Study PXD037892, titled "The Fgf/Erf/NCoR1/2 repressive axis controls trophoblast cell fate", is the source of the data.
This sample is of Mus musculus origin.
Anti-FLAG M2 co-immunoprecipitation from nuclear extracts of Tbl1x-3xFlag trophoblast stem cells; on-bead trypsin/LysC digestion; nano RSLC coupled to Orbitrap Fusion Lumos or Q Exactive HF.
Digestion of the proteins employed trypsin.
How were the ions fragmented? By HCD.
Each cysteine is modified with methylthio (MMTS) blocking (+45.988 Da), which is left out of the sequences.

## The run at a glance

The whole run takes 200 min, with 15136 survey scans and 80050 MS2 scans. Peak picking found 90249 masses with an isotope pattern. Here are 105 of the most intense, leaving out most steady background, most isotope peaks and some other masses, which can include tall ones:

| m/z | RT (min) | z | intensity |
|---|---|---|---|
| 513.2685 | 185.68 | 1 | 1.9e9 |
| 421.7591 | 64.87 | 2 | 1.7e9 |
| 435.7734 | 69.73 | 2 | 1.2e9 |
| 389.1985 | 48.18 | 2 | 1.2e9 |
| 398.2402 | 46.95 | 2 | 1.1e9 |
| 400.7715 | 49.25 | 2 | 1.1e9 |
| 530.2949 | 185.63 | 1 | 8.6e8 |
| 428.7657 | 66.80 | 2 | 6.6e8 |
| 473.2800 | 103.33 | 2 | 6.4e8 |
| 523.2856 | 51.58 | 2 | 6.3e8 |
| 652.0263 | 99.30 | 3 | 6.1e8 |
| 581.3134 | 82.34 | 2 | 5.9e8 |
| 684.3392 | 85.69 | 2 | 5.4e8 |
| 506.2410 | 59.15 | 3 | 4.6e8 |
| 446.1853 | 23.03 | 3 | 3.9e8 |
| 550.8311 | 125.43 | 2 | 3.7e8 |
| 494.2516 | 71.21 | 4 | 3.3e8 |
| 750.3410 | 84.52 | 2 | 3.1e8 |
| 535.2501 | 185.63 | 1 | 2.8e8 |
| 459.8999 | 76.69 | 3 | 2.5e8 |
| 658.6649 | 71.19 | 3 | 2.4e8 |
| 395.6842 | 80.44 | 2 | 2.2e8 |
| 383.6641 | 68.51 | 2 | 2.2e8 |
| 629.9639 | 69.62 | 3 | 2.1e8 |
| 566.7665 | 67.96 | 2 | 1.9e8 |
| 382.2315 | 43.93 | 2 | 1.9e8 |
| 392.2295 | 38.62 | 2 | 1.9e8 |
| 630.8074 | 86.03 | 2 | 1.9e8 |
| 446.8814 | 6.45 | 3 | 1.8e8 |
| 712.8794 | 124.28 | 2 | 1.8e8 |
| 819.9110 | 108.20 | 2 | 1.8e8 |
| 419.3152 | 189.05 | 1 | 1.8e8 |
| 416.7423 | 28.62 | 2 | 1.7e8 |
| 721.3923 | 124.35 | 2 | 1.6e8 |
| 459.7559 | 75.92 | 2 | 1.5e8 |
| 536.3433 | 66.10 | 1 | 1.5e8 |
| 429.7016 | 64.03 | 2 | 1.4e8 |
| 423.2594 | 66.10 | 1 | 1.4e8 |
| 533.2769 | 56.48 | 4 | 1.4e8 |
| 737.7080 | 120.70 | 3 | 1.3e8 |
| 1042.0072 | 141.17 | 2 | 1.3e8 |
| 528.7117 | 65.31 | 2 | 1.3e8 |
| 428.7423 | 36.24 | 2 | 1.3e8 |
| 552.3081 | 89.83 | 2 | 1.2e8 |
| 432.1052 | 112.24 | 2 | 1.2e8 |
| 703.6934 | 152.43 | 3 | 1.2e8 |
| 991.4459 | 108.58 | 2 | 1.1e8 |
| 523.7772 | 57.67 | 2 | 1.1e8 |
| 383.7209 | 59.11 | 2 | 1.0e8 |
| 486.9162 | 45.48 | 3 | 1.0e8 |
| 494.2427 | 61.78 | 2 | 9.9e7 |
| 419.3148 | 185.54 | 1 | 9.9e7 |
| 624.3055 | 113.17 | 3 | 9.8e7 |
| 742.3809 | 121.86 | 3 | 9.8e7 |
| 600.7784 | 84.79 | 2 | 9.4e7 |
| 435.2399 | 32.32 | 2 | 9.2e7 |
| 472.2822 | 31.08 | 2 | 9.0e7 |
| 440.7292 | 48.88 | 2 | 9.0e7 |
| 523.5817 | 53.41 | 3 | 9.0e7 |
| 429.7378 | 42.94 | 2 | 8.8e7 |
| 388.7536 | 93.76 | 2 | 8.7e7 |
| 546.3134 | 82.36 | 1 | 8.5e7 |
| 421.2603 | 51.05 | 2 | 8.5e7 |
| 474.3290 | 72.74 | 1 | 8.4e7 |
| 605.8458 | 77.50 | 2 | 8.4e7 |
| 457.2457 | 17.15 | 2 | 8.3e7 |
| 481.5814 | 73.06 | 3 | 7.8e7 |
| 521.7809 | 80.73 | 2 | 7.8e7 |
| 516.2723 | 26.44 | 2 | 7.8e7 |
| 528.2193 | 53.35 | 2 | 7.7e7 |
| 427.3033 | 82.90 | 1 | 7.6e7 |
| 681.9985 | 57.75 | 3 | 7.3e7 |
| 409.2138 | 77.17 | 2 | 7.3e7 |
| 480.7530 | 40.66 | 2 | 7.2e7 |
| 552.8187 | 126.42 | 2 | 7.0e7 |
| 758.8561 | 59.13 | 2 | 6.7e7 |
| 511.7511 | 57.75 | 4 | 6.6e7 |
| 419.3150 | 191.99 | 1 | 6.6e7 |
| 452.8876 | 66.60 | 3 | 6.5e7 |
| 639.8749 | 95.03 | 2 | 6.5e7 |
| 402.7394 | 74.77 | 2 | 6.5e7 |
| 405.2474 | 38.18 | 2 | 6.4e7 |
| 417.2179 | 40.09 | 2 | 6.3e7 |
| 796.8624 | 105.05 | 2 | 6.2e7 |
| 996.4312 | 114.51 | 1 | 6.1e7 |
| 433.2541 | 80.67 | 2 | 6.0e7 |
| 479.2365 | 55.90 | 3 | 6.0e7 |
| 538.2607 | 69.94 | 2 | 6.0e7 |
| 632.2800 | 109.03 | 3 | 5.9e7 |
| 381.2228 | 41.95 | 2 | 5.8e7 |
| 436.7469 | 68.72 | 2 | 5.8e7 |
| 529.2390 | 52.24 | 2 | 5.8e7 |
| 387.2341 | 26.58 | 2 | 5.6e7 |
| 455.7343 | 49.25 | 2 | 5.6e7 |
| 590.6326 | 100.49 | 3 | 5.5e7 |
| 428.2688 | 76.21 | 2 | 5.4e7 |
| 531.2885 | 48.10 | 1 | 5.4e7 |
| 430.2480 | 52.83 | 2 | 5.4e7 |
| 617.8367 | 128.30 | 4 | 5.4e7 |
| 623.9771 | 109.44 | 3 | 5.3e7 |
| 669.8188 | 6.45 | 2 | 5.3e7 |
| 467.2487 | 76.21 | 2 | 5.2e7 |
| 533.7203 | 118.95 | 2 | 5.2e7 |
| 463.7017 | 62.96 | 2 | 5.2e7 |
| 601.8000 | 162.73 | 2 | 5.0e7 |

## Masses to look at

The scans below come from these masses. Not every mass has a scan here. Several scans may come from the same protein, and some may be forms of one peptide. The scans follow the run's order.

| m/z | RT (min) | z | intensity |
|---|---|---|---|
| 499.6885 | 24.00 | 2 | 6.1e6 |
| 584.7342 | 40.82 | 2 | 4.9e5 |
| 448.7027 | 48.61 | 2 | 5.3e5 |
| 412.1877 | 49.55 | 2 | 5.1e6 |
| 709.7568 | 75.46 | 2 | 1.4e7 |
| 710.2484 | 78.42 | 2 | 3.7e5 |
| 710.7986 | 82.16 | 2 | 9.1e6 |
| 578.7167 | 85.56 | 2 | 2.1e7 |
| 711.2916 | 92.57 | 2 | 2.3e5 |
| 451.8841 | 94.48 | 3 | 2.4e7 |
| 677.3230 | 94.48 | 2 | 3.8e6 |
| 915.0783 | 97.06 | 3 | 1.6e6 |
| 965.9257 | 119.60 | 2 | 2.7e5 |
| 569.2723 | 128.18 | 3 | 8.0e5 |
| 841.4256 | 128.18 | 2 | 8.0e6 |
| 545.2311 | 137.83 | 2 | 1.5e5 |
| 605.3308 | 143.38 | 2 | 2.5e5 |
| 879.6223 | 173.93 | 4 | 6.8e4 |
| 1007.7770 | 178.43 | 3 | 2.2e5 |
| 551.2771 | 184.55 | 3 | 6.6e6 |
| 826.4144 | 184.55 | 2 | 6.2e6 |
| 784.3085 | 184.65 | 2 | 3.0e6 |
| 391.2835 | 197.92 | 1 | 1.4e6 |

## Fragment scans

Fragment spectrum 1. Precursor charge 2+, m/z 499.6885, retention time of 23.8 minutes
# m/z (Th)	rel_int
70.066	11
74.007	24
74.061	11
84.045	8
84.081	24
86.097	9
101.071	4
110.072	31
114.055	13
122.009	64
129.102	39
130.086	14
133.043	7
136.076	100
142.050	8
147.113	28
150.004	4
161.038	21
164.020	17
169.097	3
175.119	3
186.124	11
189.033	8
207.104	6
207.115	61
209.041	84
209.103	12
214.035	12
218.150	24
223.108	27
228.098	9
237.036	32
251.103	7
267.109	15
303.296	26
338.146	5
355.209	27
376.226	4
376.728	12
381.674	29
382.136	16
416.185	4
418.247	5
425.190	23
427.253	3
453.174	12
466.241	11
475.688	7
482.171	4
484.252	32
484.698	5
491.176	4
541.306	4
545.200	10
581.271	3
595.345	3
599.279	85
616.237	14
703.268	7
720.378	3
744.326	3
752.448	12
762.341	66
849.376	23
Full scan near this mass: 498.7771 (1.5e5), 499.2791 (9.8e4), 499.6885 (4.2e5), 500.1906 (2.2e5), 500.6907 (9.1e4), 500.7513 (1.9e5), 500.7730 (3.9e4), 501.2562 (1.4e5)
Ions assigned: y1 (147.113), y2 (218.150), y3 (355.209), y4 (484.252), y5 (599.279), y6 (762.341), y6²⁺ (381.674), y7 (849.376), y7²⁺ (425.190), b2 (237.036), y1-H2O (129.102), y1-NH3 (130.086), y4-H2O (466.241), y5-H2O (581.271), y6-H2O (744.326), y7-H2O²⁺ (416.185), a1 (122.009), a2 (209.041), p-NH3²⁺ (491.176), internal HA (209.103), internal SY-CO (223.108), internal SY (251.103), internal EH (267.109), internal EHA (338.146), internal DEH (382.136), internal DEHA (453.174), internal YDEH (545.200), Imm-E-H2O (84.045), Imm-K-NH3 (84.081), Imm-H (110.072), Imm-Y (136.076)
Best candidate: CSYDEHAK
P(correct): 99%
Not ruled out: n/a

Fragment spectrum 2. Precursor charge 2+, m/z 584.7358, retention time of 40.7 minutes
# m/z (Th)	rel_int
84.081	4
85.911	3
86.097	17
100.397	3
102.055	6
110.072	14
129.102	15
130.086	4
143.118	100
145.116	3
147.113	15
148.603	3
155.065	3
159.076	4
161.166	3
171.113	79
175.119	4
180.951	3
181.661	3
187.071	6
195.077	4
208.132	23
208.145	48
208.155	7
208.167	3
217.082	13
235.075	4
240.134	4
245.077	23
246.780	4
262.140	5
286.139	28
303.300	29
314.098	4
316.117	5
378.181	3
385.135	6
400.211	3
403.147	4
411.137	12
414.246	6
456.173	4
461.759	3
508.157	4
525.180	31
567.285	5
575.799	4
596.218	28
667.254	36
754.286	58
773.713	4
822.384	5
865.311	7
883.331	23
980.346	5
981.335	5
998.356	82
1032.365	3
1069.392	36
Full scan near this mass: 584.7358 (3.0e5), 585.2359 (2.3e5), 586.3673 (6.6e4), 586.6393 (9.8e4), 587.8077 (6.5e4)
Ions assigned: y1 (147.113), y2 (262.140), y3 (411.137), y4 (525.180), y5 (596.218), y6 (667.254), y7 (754.286), y8 (883.331), y9 (998.356), y10 (1069.392), b2 (171.113), b3 (286.139), y1-H2O (129.102), y1-NH3 (130.086), y4-NH3 (508.157), y8-H2O (865.311), y9-H2O (980.346), y9-NH3 (981.335), a2 (143.118), internal SA (159.076), internal AD (187.071), internal ES (217.082), internal DE (245.077), internal ADE (316.117), internal ADES (403.147), Imm-K-NH3 (84.081), Imm-E (102.055)
Best candidate: VADESAANCDK
P(correct): 99%
Not ruled out: n/a

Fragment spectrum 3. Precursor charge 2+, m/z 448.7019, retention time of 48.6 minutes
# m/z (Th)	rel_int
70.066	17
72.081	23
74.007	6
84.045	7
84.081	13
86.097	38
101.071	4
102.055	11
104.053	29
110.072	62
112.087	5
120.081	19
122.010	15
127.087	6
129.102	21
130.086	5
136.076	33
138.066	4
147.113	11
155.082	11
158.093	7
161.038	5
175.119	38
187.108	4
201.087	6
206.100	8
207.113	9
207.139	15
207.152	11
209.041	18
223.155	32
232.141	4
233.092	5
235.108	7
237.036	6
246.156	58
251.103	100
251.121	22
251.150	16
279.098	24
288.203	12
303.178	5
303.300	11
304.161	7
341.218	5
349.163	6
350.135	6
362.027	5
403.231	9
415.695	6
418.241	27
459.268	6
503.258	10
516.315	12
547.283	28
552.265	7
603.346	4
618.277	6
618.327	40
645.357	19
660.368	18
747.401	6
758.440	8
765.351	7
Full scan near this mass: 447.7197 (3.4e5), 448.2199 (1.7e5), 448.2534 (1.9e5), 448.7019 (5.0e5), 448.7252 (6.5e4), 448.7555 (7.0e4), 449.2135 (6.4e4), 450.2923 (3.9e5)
Ions assigned: y1 (175.119), y2 (304.161), y3 (403.231), y4 (516.315), y5 (603.346), y6 (660.368), y7 (747.401), b2 (237.036), y1-NH3 (158.093), a1 (122.010), a2 (209.041), Imm-V (72.081), Imm-E-H2O (84.045), Imm-L/I (86.097), Imm-E (102.055), Imm-R-NH3 (112.087)
Best candidate: CSGSLVER
P(correct): 98%
Not ruled out: n/a

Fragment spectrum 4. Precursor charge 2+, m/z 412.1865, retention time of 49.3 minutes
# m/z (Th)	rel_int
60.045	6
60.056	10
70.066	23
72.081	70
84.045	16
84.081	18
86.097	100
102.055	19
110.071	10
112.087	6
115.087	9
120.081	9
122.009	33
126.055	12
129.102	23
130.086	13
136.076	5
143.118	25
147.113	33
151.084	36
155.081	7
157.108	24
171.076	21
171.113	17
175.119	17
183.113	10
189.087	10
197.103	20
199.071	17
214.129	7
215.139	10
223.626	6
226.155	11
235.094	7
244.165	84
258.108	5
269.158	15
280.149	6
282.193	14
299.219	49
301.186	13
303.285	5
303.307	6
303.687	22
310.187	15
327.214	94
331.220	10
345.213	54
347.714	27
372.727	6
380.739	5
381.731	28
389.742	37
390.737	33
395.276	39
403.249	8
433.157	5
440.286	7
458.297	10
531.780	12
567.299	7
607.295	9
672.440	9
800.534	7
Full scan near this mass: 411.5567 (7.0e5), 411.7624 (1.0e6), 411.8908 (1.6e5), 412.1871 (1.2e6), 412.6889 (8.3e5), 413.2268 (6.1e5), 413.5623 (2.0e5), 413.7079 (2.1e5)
Ions assigned: y1 (147.113), y2 (244.165), y3 (345.213), y4 (458.297), y5 (607.295), y1-H2O (129.102), y1-NH3 (130.086), y2-H2O (226.155), y4-H2O (440.286), b2-H2O (199.071), a1 (102.055), a2 (189.087), Imm-S (60.045), Imm-P (70.066), Imm-E-H2O (84.045), Imm-K-NH3 (84.081), Imm-L/I (86.097)
Best candidate: ESCLTPK
P(correct): 99%
Not ruled out: n/a

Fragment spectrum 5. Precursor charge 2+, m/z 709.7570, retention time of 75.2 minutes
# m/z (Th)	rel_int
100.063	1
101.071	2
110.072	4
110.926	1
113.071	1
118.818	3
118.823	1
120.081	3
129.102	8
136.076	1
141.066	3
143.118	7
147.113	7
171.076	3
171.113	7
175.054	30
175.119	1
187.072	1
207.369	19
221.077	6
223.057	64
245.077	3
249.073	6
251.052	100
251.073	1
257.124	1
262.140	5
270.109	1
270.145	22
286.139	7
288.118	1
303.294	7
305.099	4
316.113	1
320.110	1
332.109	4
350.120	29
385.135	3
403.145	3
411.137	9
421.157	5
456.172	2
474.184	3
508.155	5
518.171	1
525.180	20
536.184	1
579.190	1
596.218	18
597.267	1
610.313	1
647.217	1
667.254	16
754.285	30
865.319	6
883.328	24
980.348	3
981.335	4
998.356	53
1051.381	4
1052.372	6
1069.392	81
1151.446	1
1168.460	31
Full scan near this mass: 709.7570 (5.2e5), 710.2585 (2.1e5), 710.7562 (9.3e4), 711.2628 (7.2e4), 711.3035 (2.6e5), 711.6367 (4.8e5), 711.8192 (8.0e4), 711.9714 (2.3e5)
Relative to scan 2, the neutral mass is about 250.04 Da heavier. Shared peaks include scan 2's y3, y4, y5, y6, y7, y8, y9 and y10. Moved by the same mass: that scan's b2 to 421.157 (b4 here), b3 to 536.184 (b5 here).
Ions assigned: y1 (147.113), y2 (262.140), y3 (411.137), y4 (525.180), y5 (596.218), y6 (667.254), y7 (754.285), y8 (883.328), y9 (998.356), y10 (1069.392), y11 (1168.460), b2 (251.052), b3 (350.120), b4 (421.157), b5 (536.184), y1-H2O (129.102), y4-NH3 (508.155), y5-NH3 (579.190), y8-H2O (865.319), y9-H2O (980.348), y9-NH3 (981.335), y10-H2O (1051.381), y10-NH3 (1052.372), b3-H2O (332.109), b4-H2O (403.145), b5-H2O (518.171), b6-H2O (647.217), a2 (223.057), internal VA-CO (143.118), internal VA (171.113), internal AD (187.072), internal CV-CO (221.077), internal DE (245.077), internal CV (249.073), internal AAN (257.124), internal ESA-H2O (270.109), internal VAD (286.139), internal ESA (288.118), internal ADE (316.113), internal CVA (320.110)
Best candidate: TCVADESAANCDK
P(correct): 99%
Not ruled out: n/a

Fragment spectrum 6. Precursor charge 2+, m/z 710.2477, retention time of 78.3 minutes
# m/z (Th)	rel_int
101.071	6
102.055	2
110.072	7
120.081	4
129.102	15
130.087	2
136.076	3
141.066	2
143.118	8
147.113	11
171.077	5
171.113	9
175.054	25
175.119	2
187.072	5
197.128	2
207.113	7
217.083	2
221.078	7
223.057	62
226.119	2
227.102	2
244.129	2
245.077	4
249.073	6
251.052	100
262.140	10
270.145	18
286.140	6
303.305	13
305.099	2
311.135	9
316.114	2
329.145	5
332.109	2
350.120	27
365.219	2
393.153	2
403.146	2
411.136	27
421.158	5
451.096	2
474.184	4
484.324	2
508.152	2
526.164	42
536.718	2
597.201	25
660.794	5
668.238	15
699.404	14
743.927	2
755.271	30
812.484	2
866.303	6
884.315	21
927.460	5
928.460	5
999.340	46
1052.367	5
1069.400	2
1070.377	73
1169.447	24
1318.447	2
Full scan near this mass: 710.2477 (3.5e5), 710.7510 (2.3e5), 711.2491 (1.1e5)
Relative to scan 5, the neutral mass is about 0.98 Da heavier. Shared peaks include scan 5's b2, b3, b4, y1, y2 and y3. Shifted by that mass: scan 5's y4 to 526.164, y5 to 597.201, y6 to 668.238, y7 to 755.271, y8 to 884.315.
Ions assigned: y1 (147.113), y2 (262.140), y3 (411.136), y4 (526.164), y5 (597.201), y6 (668.238), y7 (755.271), y8 (884.315), y9 (999.340), y10 (1070.377), y11 (1169.447), y12 (1318.447), b2 (251.052), b3 (350.120), b4 (421.158), y1-H2O (129.102), y1-NH3 (130.087), y2-H2O (244.129), y4-H2O (508.152), y8-H2O (866.303), y10-H2O (1052.367), b3-H2O (332.109), b4-H2O (403.146), a2 (223.057), internal VA-CO (143.118), internal VA (171.113), internal AD (187.072), internal ES (217.083), internal CV-CO (221.078), internal DE (245.077), internal CV (249.073), internal VAD (286.140), internal ADE (316.114), internal AN(+0.98)CD (451.096), Imm-E (102.055)
Best candidate: TCVADESAAN(+0.98)CDK
P(correct): 99%
Not ruled out: n/a

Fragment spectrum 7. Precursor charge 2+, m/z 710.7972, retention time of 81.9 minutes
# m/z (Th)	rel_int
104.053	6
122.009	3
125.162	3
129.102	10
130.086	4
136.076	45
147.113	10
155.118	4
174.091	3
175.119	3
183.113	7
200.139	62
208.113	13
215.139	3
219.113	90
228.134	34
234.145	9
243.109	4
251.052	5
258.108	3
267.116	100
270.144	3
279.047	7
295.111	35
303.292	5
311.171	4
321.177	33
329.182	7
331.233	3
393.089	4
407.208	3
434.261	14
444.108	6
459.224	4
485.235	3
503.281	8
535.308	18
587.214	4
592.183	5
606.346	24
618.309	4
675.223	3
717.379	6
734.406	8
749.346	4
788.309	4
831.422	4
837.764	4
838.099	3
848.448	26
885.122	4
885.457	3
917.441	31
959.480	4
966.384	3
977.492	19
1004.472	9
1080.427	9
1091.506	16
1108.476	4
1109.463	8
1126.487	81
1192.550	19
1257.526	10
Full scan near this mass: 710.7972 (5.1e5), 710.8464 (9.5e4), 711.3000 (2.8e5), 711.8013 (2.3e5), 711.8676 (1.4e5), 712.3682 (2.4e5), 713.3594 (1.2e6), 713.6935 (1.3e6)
Ions assigned: y1 (147.113), y2 (234.145), y3 (321.177), y4 (434.261), y5 (535.308), y6 (606.346), y7 (734.406), y8 (848.448), y9 (977.492), y10 (1126.487), y11 (1257.526), b2 (295.111), b3 (444.108), y1-H2O (129.102), y1-NH3 (130.086), y7-NH3 (717.379), y8-NH3 (831.422), y9-H2O (959.480), y10-H2O (1108.476), y10-NH3 (1109.463), a2 (267.116), internal TI (215.139), internal NQ (243.109), internal CE-CO (251.052), internal CE (279.047), internal CEN (393.089), Imm-M (104.053), Imm-Y (136.076)
Best candidate: YMCENQATISSK
P(correct): 99%
Not ruled out: n/a

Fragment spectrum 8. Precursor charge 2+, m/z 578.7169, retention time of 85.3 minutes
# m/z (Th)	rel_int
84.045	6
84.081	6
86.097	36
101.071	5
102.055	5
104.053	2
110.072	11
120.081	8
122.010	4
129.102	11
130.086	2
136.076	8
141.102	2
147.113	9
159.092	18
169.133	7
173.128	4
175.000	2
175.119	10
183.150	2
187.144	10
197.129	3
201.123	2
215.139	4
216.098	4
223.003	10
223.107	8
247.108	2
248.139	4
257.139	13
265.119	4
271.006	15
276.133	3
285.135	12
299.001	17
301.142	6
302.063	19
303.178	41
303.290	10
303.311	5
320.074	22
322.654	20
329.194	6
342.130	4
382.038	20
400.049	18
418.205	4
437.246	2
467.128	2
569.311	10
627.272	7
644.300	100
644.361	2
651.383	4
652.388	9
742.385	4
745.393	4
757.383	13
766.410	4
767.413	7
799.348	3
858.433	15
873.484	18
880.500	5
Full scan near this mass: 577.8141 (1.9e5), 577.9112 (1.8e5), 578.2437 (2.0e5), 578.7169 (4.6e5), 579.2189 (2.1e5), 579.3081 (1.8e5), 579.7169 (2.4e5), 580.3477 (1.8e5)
Ions assigned: y1 (175.119), y2 (303.178), y3 (418.205), y5 (644.300), y5²⁺ (322.654), y6 (757.383), y7 (858.433), b2 (299.001), b3 (400.049), y4-H2O²⁺ (265.119), y5-NH3 (627.272), b3-H2O (382.038), a1 (122.010), a2 (271.006), internal TL-CO (187.144), internal TL-H2O (197.129), internal TL (215.139), internal PED (342.130), Imm-E-H2O (84.045), Imm-L/I (86.097), Imm-Q (101.071), Imm-E (102.055)
Best candidate: CCTLPEDQR
P(correct): 99%
Not ruled out: n/a

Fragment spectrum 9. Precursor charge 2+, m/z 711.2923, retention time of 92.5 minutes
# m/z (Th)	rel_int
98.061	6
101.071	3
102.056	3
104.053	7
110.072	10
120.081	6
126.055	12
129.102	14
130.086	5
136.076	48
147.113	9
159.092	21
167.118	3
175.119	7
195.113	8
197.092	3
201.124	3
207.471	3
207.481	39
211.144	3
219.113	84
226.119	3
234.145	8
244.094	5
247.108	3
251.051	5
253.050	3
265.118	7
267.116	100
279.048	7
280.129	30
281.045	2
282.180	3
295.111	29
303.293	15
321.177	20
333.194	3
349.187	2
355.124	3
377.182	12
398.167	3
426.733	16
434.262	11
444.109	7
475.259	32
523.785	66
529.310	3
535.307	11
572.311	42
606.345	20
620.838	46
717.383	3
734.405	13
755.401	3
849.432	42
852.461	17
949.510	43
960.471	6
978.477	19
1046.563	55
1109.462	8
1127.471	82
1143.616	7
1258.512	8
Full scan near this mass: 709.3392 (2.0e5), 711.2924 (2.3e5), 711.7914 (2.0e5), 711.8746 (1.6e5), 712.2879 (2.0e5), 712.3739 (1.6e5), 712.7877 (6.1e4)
Against scan 7, the neutral mass is about 0.99 Da heavier. Recurring here: scan 7's b3, y1, y2, y3, y4, y5, y6 and y7. Shifted by that mass: that scan's y8 to 849.432, y9 to 978.477, y10 to 1127.471, y11 to 1258.512.
Ions assigned: y1 (147.113), y2 (234.145), y3 (321.177), y4 (434.262), y5 (535.307), y6 (606.345), y7 (734.405), y8 (849.432), y9 (978.477), y10 (1127.471), y11 (1258.512), b2 (295.111), b3 (444.109), y1-H2O (129.102), y1-NH3 (130.086), y7-NH3 (717.383), y9-H2O (960.471), y10-H2O (1109.462), a2 (267.116), internal IS (201.124), internal N(+0.98)Q (244.094), internal CE-CO (251.051), internal MC-CO (253.050), internal CE (279.048), internal MC (281.045), Imm-Q (101.071), Imm-E (102.056), Imm-M (104.053), Imm-Y (136.076)
Best candidate: YMCEN(+0.98)QATISSK
P(correct): 99%
Not ruled out: n/a

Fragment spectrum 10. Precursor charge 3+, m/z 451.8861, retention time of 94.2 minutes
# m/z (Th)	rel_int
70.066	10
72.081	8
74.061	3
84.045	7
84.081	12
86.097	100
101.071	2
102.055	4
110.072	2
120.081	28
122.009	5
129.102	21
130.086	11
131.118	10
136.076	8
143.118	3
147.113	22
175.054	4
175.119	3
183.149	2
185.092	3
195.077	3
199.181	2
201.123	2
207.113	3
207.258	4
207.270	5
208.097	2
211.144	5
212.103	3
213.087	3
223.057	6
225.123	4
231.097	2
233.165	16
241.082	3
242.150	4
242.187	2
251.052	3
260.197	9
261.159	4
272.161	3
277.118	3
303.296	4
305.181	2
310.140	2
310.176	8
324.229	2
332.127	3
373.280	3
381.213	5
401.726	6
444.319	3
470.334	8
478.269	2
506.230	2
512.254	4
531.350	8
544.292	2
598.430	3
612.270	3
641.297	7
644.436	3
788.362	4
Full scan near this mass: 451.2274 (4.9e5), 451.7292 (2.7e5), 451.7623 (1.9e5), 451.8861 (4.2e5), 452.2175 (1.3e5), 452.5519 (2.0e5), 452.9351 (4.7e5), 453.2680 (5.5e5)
Ions assigned: y1 (147.113), y1²⁺ (74.061), y2 (260.197), y3 (373.280), y4 (470.334), y5 (598.430), y8²⁺ (506.230), b2 (242.150), y1-H2O (129.102), y1-NH3 (130.086), y2-H2O (242.187), y10-NH3²⁺ (612.270), b2-NH3 (225.123), internal PL-CO (183.149), internal PL (211.144), internal TC-CO (223.057), internal TC (251.052), internal PLL (324.229), Imm-P (70.066), Imm-Q-NH3 (84.045), Imm-K-NH3 (84.081), Imm-L/I (86.097), Imm-Q (101.071)
Best candidate: LQTCCDKPLLK
P(correct): 99%
Not ruled out: n/a

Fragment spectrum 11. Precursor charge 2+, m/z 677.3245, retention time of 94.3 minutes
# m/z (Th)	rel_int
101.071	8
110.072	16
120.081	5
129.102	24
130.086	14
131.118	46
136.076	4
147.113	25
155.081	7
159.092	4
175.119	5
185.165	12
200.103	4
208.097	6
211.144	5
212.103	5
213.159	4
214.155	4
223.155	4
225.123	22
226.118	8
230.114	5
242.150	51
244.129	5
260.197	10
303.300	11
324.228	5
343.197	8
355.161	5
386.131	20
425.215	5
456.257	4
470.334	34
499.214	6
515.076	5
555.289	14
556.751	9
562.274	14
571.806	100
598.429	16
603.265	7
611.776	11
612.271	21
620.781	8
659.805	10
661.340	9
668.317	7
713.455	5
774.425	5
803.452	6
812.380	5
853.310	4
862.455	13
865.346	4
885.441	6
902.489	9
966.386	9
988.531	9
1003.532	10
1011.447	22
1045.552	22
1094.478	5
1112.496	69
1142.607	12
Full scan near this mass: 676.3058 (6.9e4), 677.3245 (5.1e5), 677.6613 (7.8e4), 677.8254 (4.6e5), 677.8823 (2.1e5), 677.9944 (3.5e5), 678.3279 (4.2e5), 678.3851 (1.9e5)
Same neutral mass as scan 10, at another charge and at about the same time. Shared peaks include that scan's b2, y1, y2, y4 and y5.
Ions assigned: y1 (147.113), y2 (260.197), y4 (470.334), y5 (598.429), y6 (713.455), y7 (862.455), y8 (1011.447), y9 (1112.496), y9²⁺ (556.751), y10²⁺ (620.781), b2 (242.150), b3 (343.197), y1-H2O (129.102), y1-NH3 (130.086), y9-H2O (1094.478), y10-H2O²⁺ (611.776), y10-NH3²⁺ (612.271), b2-NH3 (225.123), a2 (214.155), p-H2O²⁺ (668.317), internal PL (211.144), internal QT-H2O (212.103), internal QT (230.114), internal DK (244.129), internal PLL (324.228), internal TCCD (515.076), Imm-Q (101.071)
Best candidate: LQTCCDKPLLK
P(correct): 99%
Not ruled out: n/a
Probably co-isolated: CVHIWNTQTGALVHSYR (3+), giving y1 (175.119), b3 (386.131), y3 (425.215), b4 (499.214), y4 (562.274), y5 (661.340), y6 (774.425), y8 (902.489), y9 (1003.532)

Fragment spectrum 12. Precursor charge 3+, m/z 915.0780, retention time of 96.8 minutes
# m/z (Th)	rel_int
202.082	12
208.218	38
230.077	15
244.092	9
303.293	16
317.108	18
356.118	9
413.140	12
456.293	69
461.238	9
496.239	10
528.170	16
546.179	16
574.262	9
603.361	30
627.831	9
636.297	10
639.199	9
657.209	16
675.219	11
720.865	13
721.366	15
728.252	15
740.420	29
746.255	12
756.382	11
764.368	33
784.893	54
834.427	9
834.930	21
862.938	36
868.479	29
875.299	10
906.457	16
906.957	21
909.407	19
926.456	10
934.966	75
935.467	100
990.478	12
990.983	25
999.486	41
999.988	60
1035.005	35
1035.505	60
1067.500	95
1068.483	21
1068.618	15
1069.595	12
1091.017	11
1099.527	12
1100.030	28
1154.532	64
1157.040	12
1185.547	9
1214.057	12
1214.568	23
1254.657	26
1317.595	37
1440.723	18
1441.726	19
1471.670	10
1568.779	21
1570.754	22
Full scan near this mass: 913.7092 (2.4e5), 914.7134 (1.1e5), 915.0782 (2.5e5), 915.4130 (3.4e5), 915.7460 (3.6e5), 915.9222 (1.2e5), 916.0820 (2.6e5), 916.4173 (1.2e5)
Ions assigned: no ion series assigned
Best candidate: no confident match

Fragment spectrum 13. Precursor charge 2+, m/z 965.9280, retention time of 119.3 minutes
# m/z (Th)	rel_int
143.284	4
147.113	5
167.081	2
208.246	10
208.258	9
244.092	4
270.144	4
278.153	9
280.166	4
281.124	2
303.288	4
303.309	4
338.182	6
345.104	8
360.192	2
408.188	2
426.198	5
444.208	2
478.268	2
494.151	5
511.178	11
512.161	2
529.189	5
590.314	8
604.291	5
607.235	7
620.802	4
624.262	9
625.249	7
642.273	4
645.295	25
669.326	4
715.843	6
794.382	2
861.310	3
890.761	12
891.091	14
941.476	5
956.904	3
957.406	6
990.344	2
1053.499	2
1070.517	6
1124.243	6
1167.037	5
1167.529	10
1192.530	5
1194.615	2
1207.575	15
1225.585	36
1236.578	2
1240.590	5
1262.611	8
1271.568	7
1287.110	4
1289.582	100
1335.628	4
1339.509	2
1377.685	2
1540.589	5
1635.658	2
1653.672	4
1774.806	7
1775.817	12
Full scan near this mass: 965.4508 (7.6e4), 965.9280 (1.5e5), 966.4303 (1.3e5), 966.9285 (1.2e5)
Ions assigned: y10 (1192.530), y11 (1289.582), y11²⁺ (645.295), b3 (345.104), b5 (529.189), b6 (642.273), y11-H2O (1271.568), b5-H2O (511.178), b5-NH3 (512.161), b6-H2O (624.262), b6-NH3 (625.249), p-NH3²⁺ (957.406)
Best candidate: DDNPSLPP(+15.99)FERPEAEAM
P(correct): 35%
Not ruled out: DDNPSLPPFERP(+15.99)EAEAM (35%); DDNPSLPPFERPEAEAM(+15.99) (10%)
These differ only in where the modification sits.

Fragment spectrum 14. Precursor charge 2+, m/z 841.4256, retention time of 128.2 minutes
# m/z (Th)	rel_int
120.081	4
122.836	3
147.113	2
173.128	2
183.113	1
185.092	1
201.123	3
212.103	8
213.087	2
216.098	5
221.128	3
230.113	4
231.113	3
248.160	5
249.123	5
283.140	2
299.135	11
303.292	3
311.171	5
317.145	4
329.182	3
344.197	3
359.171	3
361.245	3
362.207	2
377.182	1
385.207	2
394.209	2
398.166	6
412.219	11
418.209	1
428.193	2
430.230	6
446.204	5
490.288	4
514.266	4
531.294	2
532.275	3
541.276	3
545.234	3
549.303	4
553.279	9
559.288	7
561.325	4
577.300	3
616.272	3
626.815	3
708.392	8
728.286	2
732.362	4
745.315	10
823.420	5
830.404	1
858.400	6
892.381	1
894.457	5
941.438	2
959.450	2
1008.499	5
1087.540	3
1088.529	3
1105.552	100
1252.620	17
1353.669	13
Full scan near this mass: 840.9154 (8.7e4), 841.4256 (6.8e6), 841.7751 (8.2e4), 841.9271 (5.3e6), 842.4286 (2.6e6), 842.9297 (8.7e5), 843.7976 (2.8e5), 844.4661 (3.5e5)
Ions assigned: y1 (147.113), y2 (248.160), y3 (361.245), y4 (490.288), y5 (561.325), y6 (708.392), y7 (823.420), y8 (894.457), y9 (1008.499), y10 (1105.552), y10²⁺ (553.279), y11 (1252.620), y11²⁺ (626.815), y12 (1353.669), b2 (201.123), b3 (329.182), b4 (430.230), b5 (577.300), y10-H2O (1087.540), y10-NH3 (1088.529), y13-H2O²⁺ (732.362), b2-H2O (183.113), b3-H2O (311.171), b5-H2O (559.288), a2 (173.128), a5 (549.303), internal PN (212.103), internal SQ (216.098), internal TF-CO (221.128), internal QT (230.113), internal TF-H2O (231.113), internal TF (249.123), internal PNA (283.140), internal SQT-H2O (299.135), internal SQT (317.145), internal FPN (359.171), internal QTF (377.182), internal PNAD (398.166), internal PNADF (545.234), internal PNADFA (616.272), Imm-F (120.081)
Best candidate: LSQTFPNADFAEITK
P(correct): 99%
Not ruled out: n/a

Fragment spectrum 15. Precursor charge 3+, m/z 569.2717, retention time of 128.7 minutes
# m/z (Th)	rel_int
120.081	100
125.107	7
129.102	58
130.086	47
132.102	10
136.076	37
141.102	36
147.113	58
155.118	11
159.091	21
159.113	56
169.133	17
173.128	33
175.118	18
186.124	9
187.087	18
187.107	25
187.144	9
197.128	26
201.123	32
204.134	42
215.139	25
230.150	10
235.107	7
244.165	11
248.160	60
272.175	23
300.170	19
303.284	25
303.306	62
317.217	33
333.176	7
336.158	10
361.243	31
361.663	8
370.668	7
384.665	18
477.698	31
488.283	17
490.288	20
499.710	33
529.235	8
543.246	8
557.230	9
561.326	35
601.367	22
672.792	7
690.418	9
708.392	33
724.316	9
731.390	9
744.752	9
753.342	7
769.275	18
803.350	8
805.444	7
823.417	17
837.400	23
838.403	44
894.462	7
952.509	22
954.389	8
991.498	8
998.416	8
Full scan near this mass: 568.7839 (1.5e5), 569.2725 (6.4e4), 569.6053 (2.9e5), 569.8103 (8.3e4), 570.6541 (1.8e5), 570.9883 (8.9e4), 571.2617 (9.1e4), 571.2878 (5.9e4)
Ions assigned: no ion series assigned
Best candidate: no confident match

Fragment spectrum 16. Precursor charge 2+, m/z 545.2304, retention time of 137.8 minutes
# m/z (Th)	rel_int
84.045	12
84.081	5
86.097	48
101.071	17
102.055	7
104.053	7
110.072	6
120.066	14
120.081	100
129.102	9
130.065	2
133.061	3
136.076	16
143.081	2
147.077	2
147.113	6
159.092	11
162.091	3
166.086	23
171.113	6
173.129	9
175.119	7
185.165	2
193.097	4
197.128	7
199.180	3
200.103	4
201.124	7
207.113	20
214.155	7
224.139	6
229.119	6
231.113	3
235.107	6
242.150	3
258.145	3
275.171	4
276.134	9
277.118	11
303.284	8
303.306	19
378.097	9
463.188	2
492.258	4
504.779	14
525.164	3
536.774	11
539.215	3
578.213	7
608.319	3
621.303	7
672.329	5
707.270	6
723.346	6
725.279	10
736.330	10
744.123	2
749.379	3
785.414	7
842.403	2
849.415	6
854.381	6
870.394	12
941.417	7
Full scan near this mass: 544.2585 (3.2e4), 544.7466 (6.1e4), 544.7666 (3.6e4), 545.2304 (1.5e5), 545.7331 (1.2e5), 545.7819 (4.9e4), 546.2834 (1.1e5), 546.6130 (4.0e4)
Ions assigned: y1 (166.086), b2 (201.124), b4 (463.188), b5 (578.213), b6 (725.279), y2-H2O (276.134), y2-NH3 (277.118), b6-H2O (707.270), a2 (173.129), internal M(+15.99)DD (378.097), internal M(+15.99)DDF (525.164), Imm-Q-NH3 (84.045), Imm-Q (101.071), Imm-M (104.053), Imm-F (120.081)
Best candidate: TVM(+15.99)DDFAQF
P(correct): 80%
Not ruled out: n/a

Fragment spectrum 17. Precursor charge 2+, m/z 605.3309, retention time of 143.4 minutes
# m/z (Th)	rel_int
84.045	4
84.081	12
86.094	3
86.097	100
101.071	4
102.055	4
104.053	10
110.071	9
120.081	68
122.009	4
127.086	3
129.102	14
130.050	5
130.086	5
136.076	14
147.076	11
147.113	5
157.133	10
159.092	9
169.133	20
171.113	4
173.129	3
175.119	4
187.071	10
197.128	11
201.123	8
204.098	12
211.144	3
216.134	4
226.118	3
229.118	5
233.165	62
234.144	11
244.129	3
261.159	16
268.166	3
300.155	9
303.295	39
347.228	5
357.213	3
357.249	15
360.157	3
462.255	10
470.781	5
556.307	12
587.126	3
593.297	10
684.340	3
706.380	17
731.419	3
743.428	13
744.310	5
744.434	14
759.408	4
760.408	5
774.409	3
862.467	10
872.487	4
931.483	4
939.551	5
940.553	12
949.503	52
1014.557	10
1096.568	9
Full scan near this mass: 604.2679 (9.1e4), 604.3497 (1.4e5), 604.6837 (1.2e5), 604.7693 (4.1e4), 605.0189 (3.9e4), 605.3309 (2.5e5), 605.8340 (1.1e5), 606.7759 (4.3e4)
Ions assigned: y1 (147.113), y2 (234.144), y3 (347.228), y4 (462.255), y5 (593.297), y6 (706.380), y8 (862.467), y9 (949.503), y10 (1096.568), b2 (261.159), y1-H2O (129.102), y1-NH3 (130.086), y2-H2O (216.134), y9-H2O (931.483), a2 (233.165), internal LS-CO (173.129), internal LS (201.123), internal SGV-H2O (226.118), internal DL (229.118), internal SGV (244.129), internal SGVL (357.213), internal LMD (360.157), Imm-K-NH3 (84.081), Imm-L/I (86.097), Imm-M (104.053), Imm-F (120.081)
Best candidate: LFSGVLMDLSK
P(correct): 99%
Not ruled out: n/a

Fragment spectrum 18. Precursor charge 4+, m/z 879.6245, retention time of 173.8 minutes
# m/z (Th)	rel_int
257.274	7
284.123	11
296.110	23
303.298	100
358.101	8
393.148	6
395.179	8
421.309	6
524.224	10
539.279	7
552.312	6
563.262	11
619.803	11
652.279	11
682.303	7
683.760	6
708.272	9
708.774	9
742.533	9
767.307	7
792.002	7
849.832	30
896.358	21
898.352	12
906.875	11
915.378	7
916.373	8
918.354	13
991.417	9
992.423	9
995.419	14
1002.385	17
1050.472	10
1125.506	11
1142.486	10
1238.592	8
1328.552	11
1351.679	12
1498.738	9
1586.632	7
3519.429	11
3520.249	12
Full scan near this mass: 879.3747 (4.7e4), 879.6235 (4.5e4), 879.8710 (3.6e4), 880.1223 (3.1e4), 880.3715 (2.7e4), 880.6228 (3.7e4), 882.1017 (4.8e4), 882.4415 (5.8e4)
Ions assigned: y2 (296.110), y3 (395.179), y4 (524.224), y5 (652.279), y6 (767.307), y7 (896.358), y8 (995.419), y9 (1142.486), y11 (1328.552), b3 (358.101), b8 (915.378), b12²⁺ (708.272), b16²⁺ (918.354), b22³⁺ (792.002), b12²⁺ M+1 (708.774)
Best candidate: AHCLSEVEHDTM(+15.99)PADLPAIAADFVEDQEVCK with an aluminium ion in place of three protons (+23.958 Da) (unlocalised)
P(correct): 40%
Not ruled out: n/a

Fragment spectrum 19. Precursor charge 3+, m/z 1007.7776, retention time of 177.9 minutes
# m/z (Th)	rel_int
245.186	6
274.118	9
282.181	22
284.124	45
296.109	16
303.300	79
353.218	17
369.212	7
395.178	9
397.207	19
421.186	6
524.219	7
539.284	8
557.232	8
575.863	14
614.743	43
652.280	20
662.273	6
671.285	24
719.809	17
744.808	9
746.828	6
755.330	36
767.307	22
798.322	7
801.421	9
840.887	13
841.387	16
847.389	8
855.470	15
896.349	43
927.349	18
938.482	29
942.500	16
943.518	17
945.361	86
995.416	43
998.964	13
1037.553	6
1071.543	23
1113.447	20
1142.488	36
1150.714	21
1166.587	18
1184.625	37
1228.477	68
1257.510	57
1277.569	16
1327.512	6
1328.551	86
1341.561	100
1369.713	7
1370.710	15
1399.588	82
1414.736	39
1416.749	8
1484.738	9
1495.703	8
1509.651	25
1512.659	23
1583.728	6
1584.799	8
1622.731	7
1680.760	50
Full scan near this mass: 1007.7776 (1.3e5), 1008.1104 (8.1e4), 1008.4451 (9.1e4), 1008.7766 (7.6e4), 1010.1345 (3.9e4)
Ions assigned: y2 (296.109), y3 (395.178), y4 (524.219), y5 (652.280), y6 (767.307), y7 (896.349), y8 (995.416), y9 (1142.488), y10 (1257.510), y11 (1328.551), y12 (1399.588), y13 (1512.659), y15 (1680.760), y15²⁺ (840.887), b7 (798.322), b8 (945.361), b10 (1113.447), b10²⁺ (557.232), b11 (1228.477), b11²⁺ (614.743), b12 (1341.561), b12²⁺ (671.285), b13²⁺ (719.809), b14 (1509.651), b14²⁺ (755.330), b15 (1622.731), b16²⁺ (847.389), b8-H2O (927.349), b12-CH4SO (1277.569), b12-H2O²⁺ (662.273), internal LPA (282.181), internal PAD (284.124), internal PAIA (353.218), internal PADL (397.207), internal PAIAAD (539.284), y15²⁺ M+1 (841.387)
Best candidate: SEVEHDTM(+15.99)PADLPAIAADFVEDQEVCK
P(correct): 99%
Not ruled out: n/a

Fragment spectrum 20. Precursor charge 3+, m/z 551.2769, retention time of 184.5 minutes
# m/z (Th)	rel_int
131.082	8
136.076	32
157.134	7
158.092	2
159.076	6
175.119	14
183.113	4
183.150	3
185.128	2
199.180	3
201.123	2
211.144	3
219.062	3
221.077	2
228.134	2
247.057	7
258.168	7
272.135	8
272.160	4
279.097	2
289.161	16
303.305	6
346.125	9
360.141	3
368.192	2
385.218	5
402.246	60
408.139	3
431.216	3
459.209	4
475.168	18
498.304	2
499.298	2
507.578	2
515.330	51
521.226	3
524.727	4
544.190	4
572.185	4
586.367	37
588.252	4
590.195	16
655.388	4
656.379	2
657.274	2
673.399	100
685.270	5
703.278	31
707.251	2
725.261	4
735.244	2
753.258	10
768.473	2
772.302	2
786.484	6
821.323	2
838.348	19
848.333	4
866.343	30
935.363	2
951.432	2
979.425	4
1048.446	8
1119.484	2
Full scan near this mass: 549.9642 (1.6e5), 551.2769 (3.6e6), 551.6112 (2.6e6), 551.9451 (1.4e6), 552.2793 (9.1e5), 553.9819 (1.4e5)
Ions assigned: y1 (175.119), y2 (289.161), y3 (402.246), y4 (515.330), y4²⁺ (258.168), y5 (586.367), y6 (673.399), y7 (786.484), b2 (211.144), b3 (360.141), b4 (459.209), b5 (588.252), b6 (703.278), b7 (866.343), b8 (979.425), y1-NH3 (158.092), y2-NH3 (272.135), y3-NH3 (385.218), y4-NH3 (498.304), y6-H2O (655.388), y6-NH3 (656.379), y7-H2O (768.473), b6-H2O (685.270), b7-H2O (848.333), b9-H2O (1048.446), b10-H2O (1119.484), a2 (183.150), a4 (431.216), a7 (838.348), a8 (951.432), internal SA-CO (131.082), internal AI-CO (157.134), internal SA (159.076), internal LS-H2O (183.113), internal AI (185.128), internal LS (201.123), internal PC-CO (219.062), internal LN (228.134), internal PC (247.057), internal LSA (272.160), internal DY (279.097), internal PCV (346.125), internal EDY (408.139), internal PCVE (475.168), internal EDYL (521.226), internal PCVED (590.195), internal PCVEDY (753.258), Imm-Y (136.076)
Best candidate: LPCVEDYLSAILNR
P(correct): 99%
Not ruled out: n/a

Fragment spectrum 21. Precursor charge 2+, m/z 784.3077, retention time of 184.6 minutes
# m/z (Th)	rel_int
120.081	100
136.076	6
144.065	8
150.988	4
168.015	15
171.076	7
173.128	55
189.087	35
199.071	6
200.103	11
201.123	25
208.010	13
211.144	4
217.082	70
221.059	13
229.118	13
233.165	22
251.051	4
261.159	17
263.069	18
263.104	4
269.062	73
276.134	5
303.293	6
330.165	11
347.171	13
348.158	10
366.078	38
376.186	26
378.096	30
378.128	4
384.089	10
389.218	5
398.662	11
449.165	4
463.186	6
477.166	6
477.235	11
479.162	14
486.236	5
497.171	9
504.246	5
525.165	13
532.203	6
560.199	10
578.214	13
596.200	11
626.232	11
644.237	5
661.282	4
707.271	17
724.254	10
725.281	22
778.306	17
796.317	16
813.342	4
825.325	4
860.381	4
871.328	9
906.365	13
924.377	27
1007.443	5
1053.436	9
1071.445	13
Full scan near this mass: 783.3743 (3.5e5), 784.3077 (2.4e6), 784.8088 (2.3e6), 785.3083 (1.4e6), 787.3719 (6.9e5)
Ions assigned: y1 (168.015), y2 (269.062), y3 (384.089), y4 (497.171), y5 (644.237), b2 (201.123), b3 (348.158), b4 (463.186), b5 (578.214), b6 (725.281), b7 (796.317), b8 (924.377), b9 (1071.445), y2-H2O (251.051), y3-H2O (366.078), y4-H2O (479.162), y5-H2O (626.232), y7-H2O (825.325), b5-H2O (560.199), b6-CH4SO (661.282), b6-H2O (707.271), b7-H2O (778.306), b8-CH4SO (860.381), b8-H2O (906.365), b9-CH4SO (1007.443), b9-H2O (1053.436), a2 (173.128), internal DT-CO (189.087), internal DT-H2O (199.071), internal AQ (200.103), internal DT (217.082), internal LD (229.118), internal FL-CO (233.165), internal FL (261.159), internal M(+15.99)D (263.069), internal DF (263.104), internal QF (276.134), internal LDT (330.165), internal FAQ (347.171), internal FLD (376.186), internal M(+15.99)DD (378.096), internal DDF (378.128), internal QFL (389.218), internal DDFA (449.165), internal VM(+15.99)DD (477.166), internal FLDT (477.235), internal QFLD (504.246), internal M(+15.99)DDF (525.165), Imm-F (120.081)
Best candidate: TVM(+15.99)DDFAQFLDTC
P(correct): 99%
Not ruled out: n/a

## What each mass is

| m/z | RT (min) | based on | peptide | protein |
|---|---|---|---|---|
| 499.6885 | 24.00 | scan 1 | CSYDEHAK | Alb |
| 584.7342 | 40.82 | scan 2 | VADESAANCDK | Alb |
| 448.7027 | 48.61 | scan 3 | CSGSLVER | Alb |
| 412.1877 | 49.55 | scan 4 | ESCLTPK | Alb |
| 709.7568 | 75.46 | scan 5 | TCVADESAANCDK | Alb |
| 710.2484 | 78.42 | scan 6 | TCVADESAAN(+0.98)CDK | Alb |
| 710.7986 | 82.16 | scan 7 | YMCENQATISSK | Alb |
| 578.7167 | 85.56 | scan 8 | CCTLPEDQR | Alb |
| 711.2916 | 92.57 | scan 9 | YMCEN(+0.98)QATISSK | Alb |
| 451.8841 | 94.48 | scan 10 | LQTCCDKPLLK | Alb |
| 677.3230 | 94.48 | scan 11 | LQTCCDKPLLK | Alb |
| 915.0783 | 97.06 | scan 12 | unknown | - |
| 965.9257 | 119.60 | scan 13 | DDNPSLPP(+15.99)FERPEAEAM (only a guess) | Alb, if the peptide is right |
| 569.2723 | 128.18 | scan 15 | unknown | - |
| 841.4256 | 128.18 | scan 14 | LSQTFPNADFAEITK | Alb |
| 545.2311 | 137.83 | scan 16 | TVM(+15.99)DDFAQF (uncertain) | Alb, if the peptide is right |
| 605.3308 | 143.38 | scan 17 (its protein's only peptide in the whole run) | LFSGVLMDLSK | Pwwp2a (rests on one peptide) |
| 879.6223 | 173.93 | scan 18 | AHCLSEVEHDTM(+15.99)PADLPAIAADFVEDQEVCK and an aluminium ion in place of three protons (+23.958 Da), position not fixed by the fragments (only a guess) | Alb, if the peptide is right |
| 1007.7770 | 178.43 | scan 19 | SEVEHDTM(+15.99)PADLPAIAADFVEDQEVCK | Alb |
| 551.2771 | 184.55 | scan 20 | LPCVEDYLSAILNR | Alb |
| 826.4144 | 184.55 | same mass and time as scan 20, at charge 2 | LPCVEDYLSAILNR | Alb |
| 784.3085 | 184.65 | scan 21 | TVM(+15.99)DDFAQFLDTC | Alb |
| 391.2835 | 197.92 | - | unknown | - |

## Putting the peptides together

- Scans 1, 2, 3, 4, 5, 6, 7, 8, 9, 10, 11, 14, 19, 20 and 21: 12 peptides of Albumin (Alb, P07724). These scans cover residues 58-65, 76-88, 199-205, 243-257, 287-309, 315-341, 461-483, 501-508 and 570-582 of its 608 residues. Scans 13, 16 and 18 may belong here too.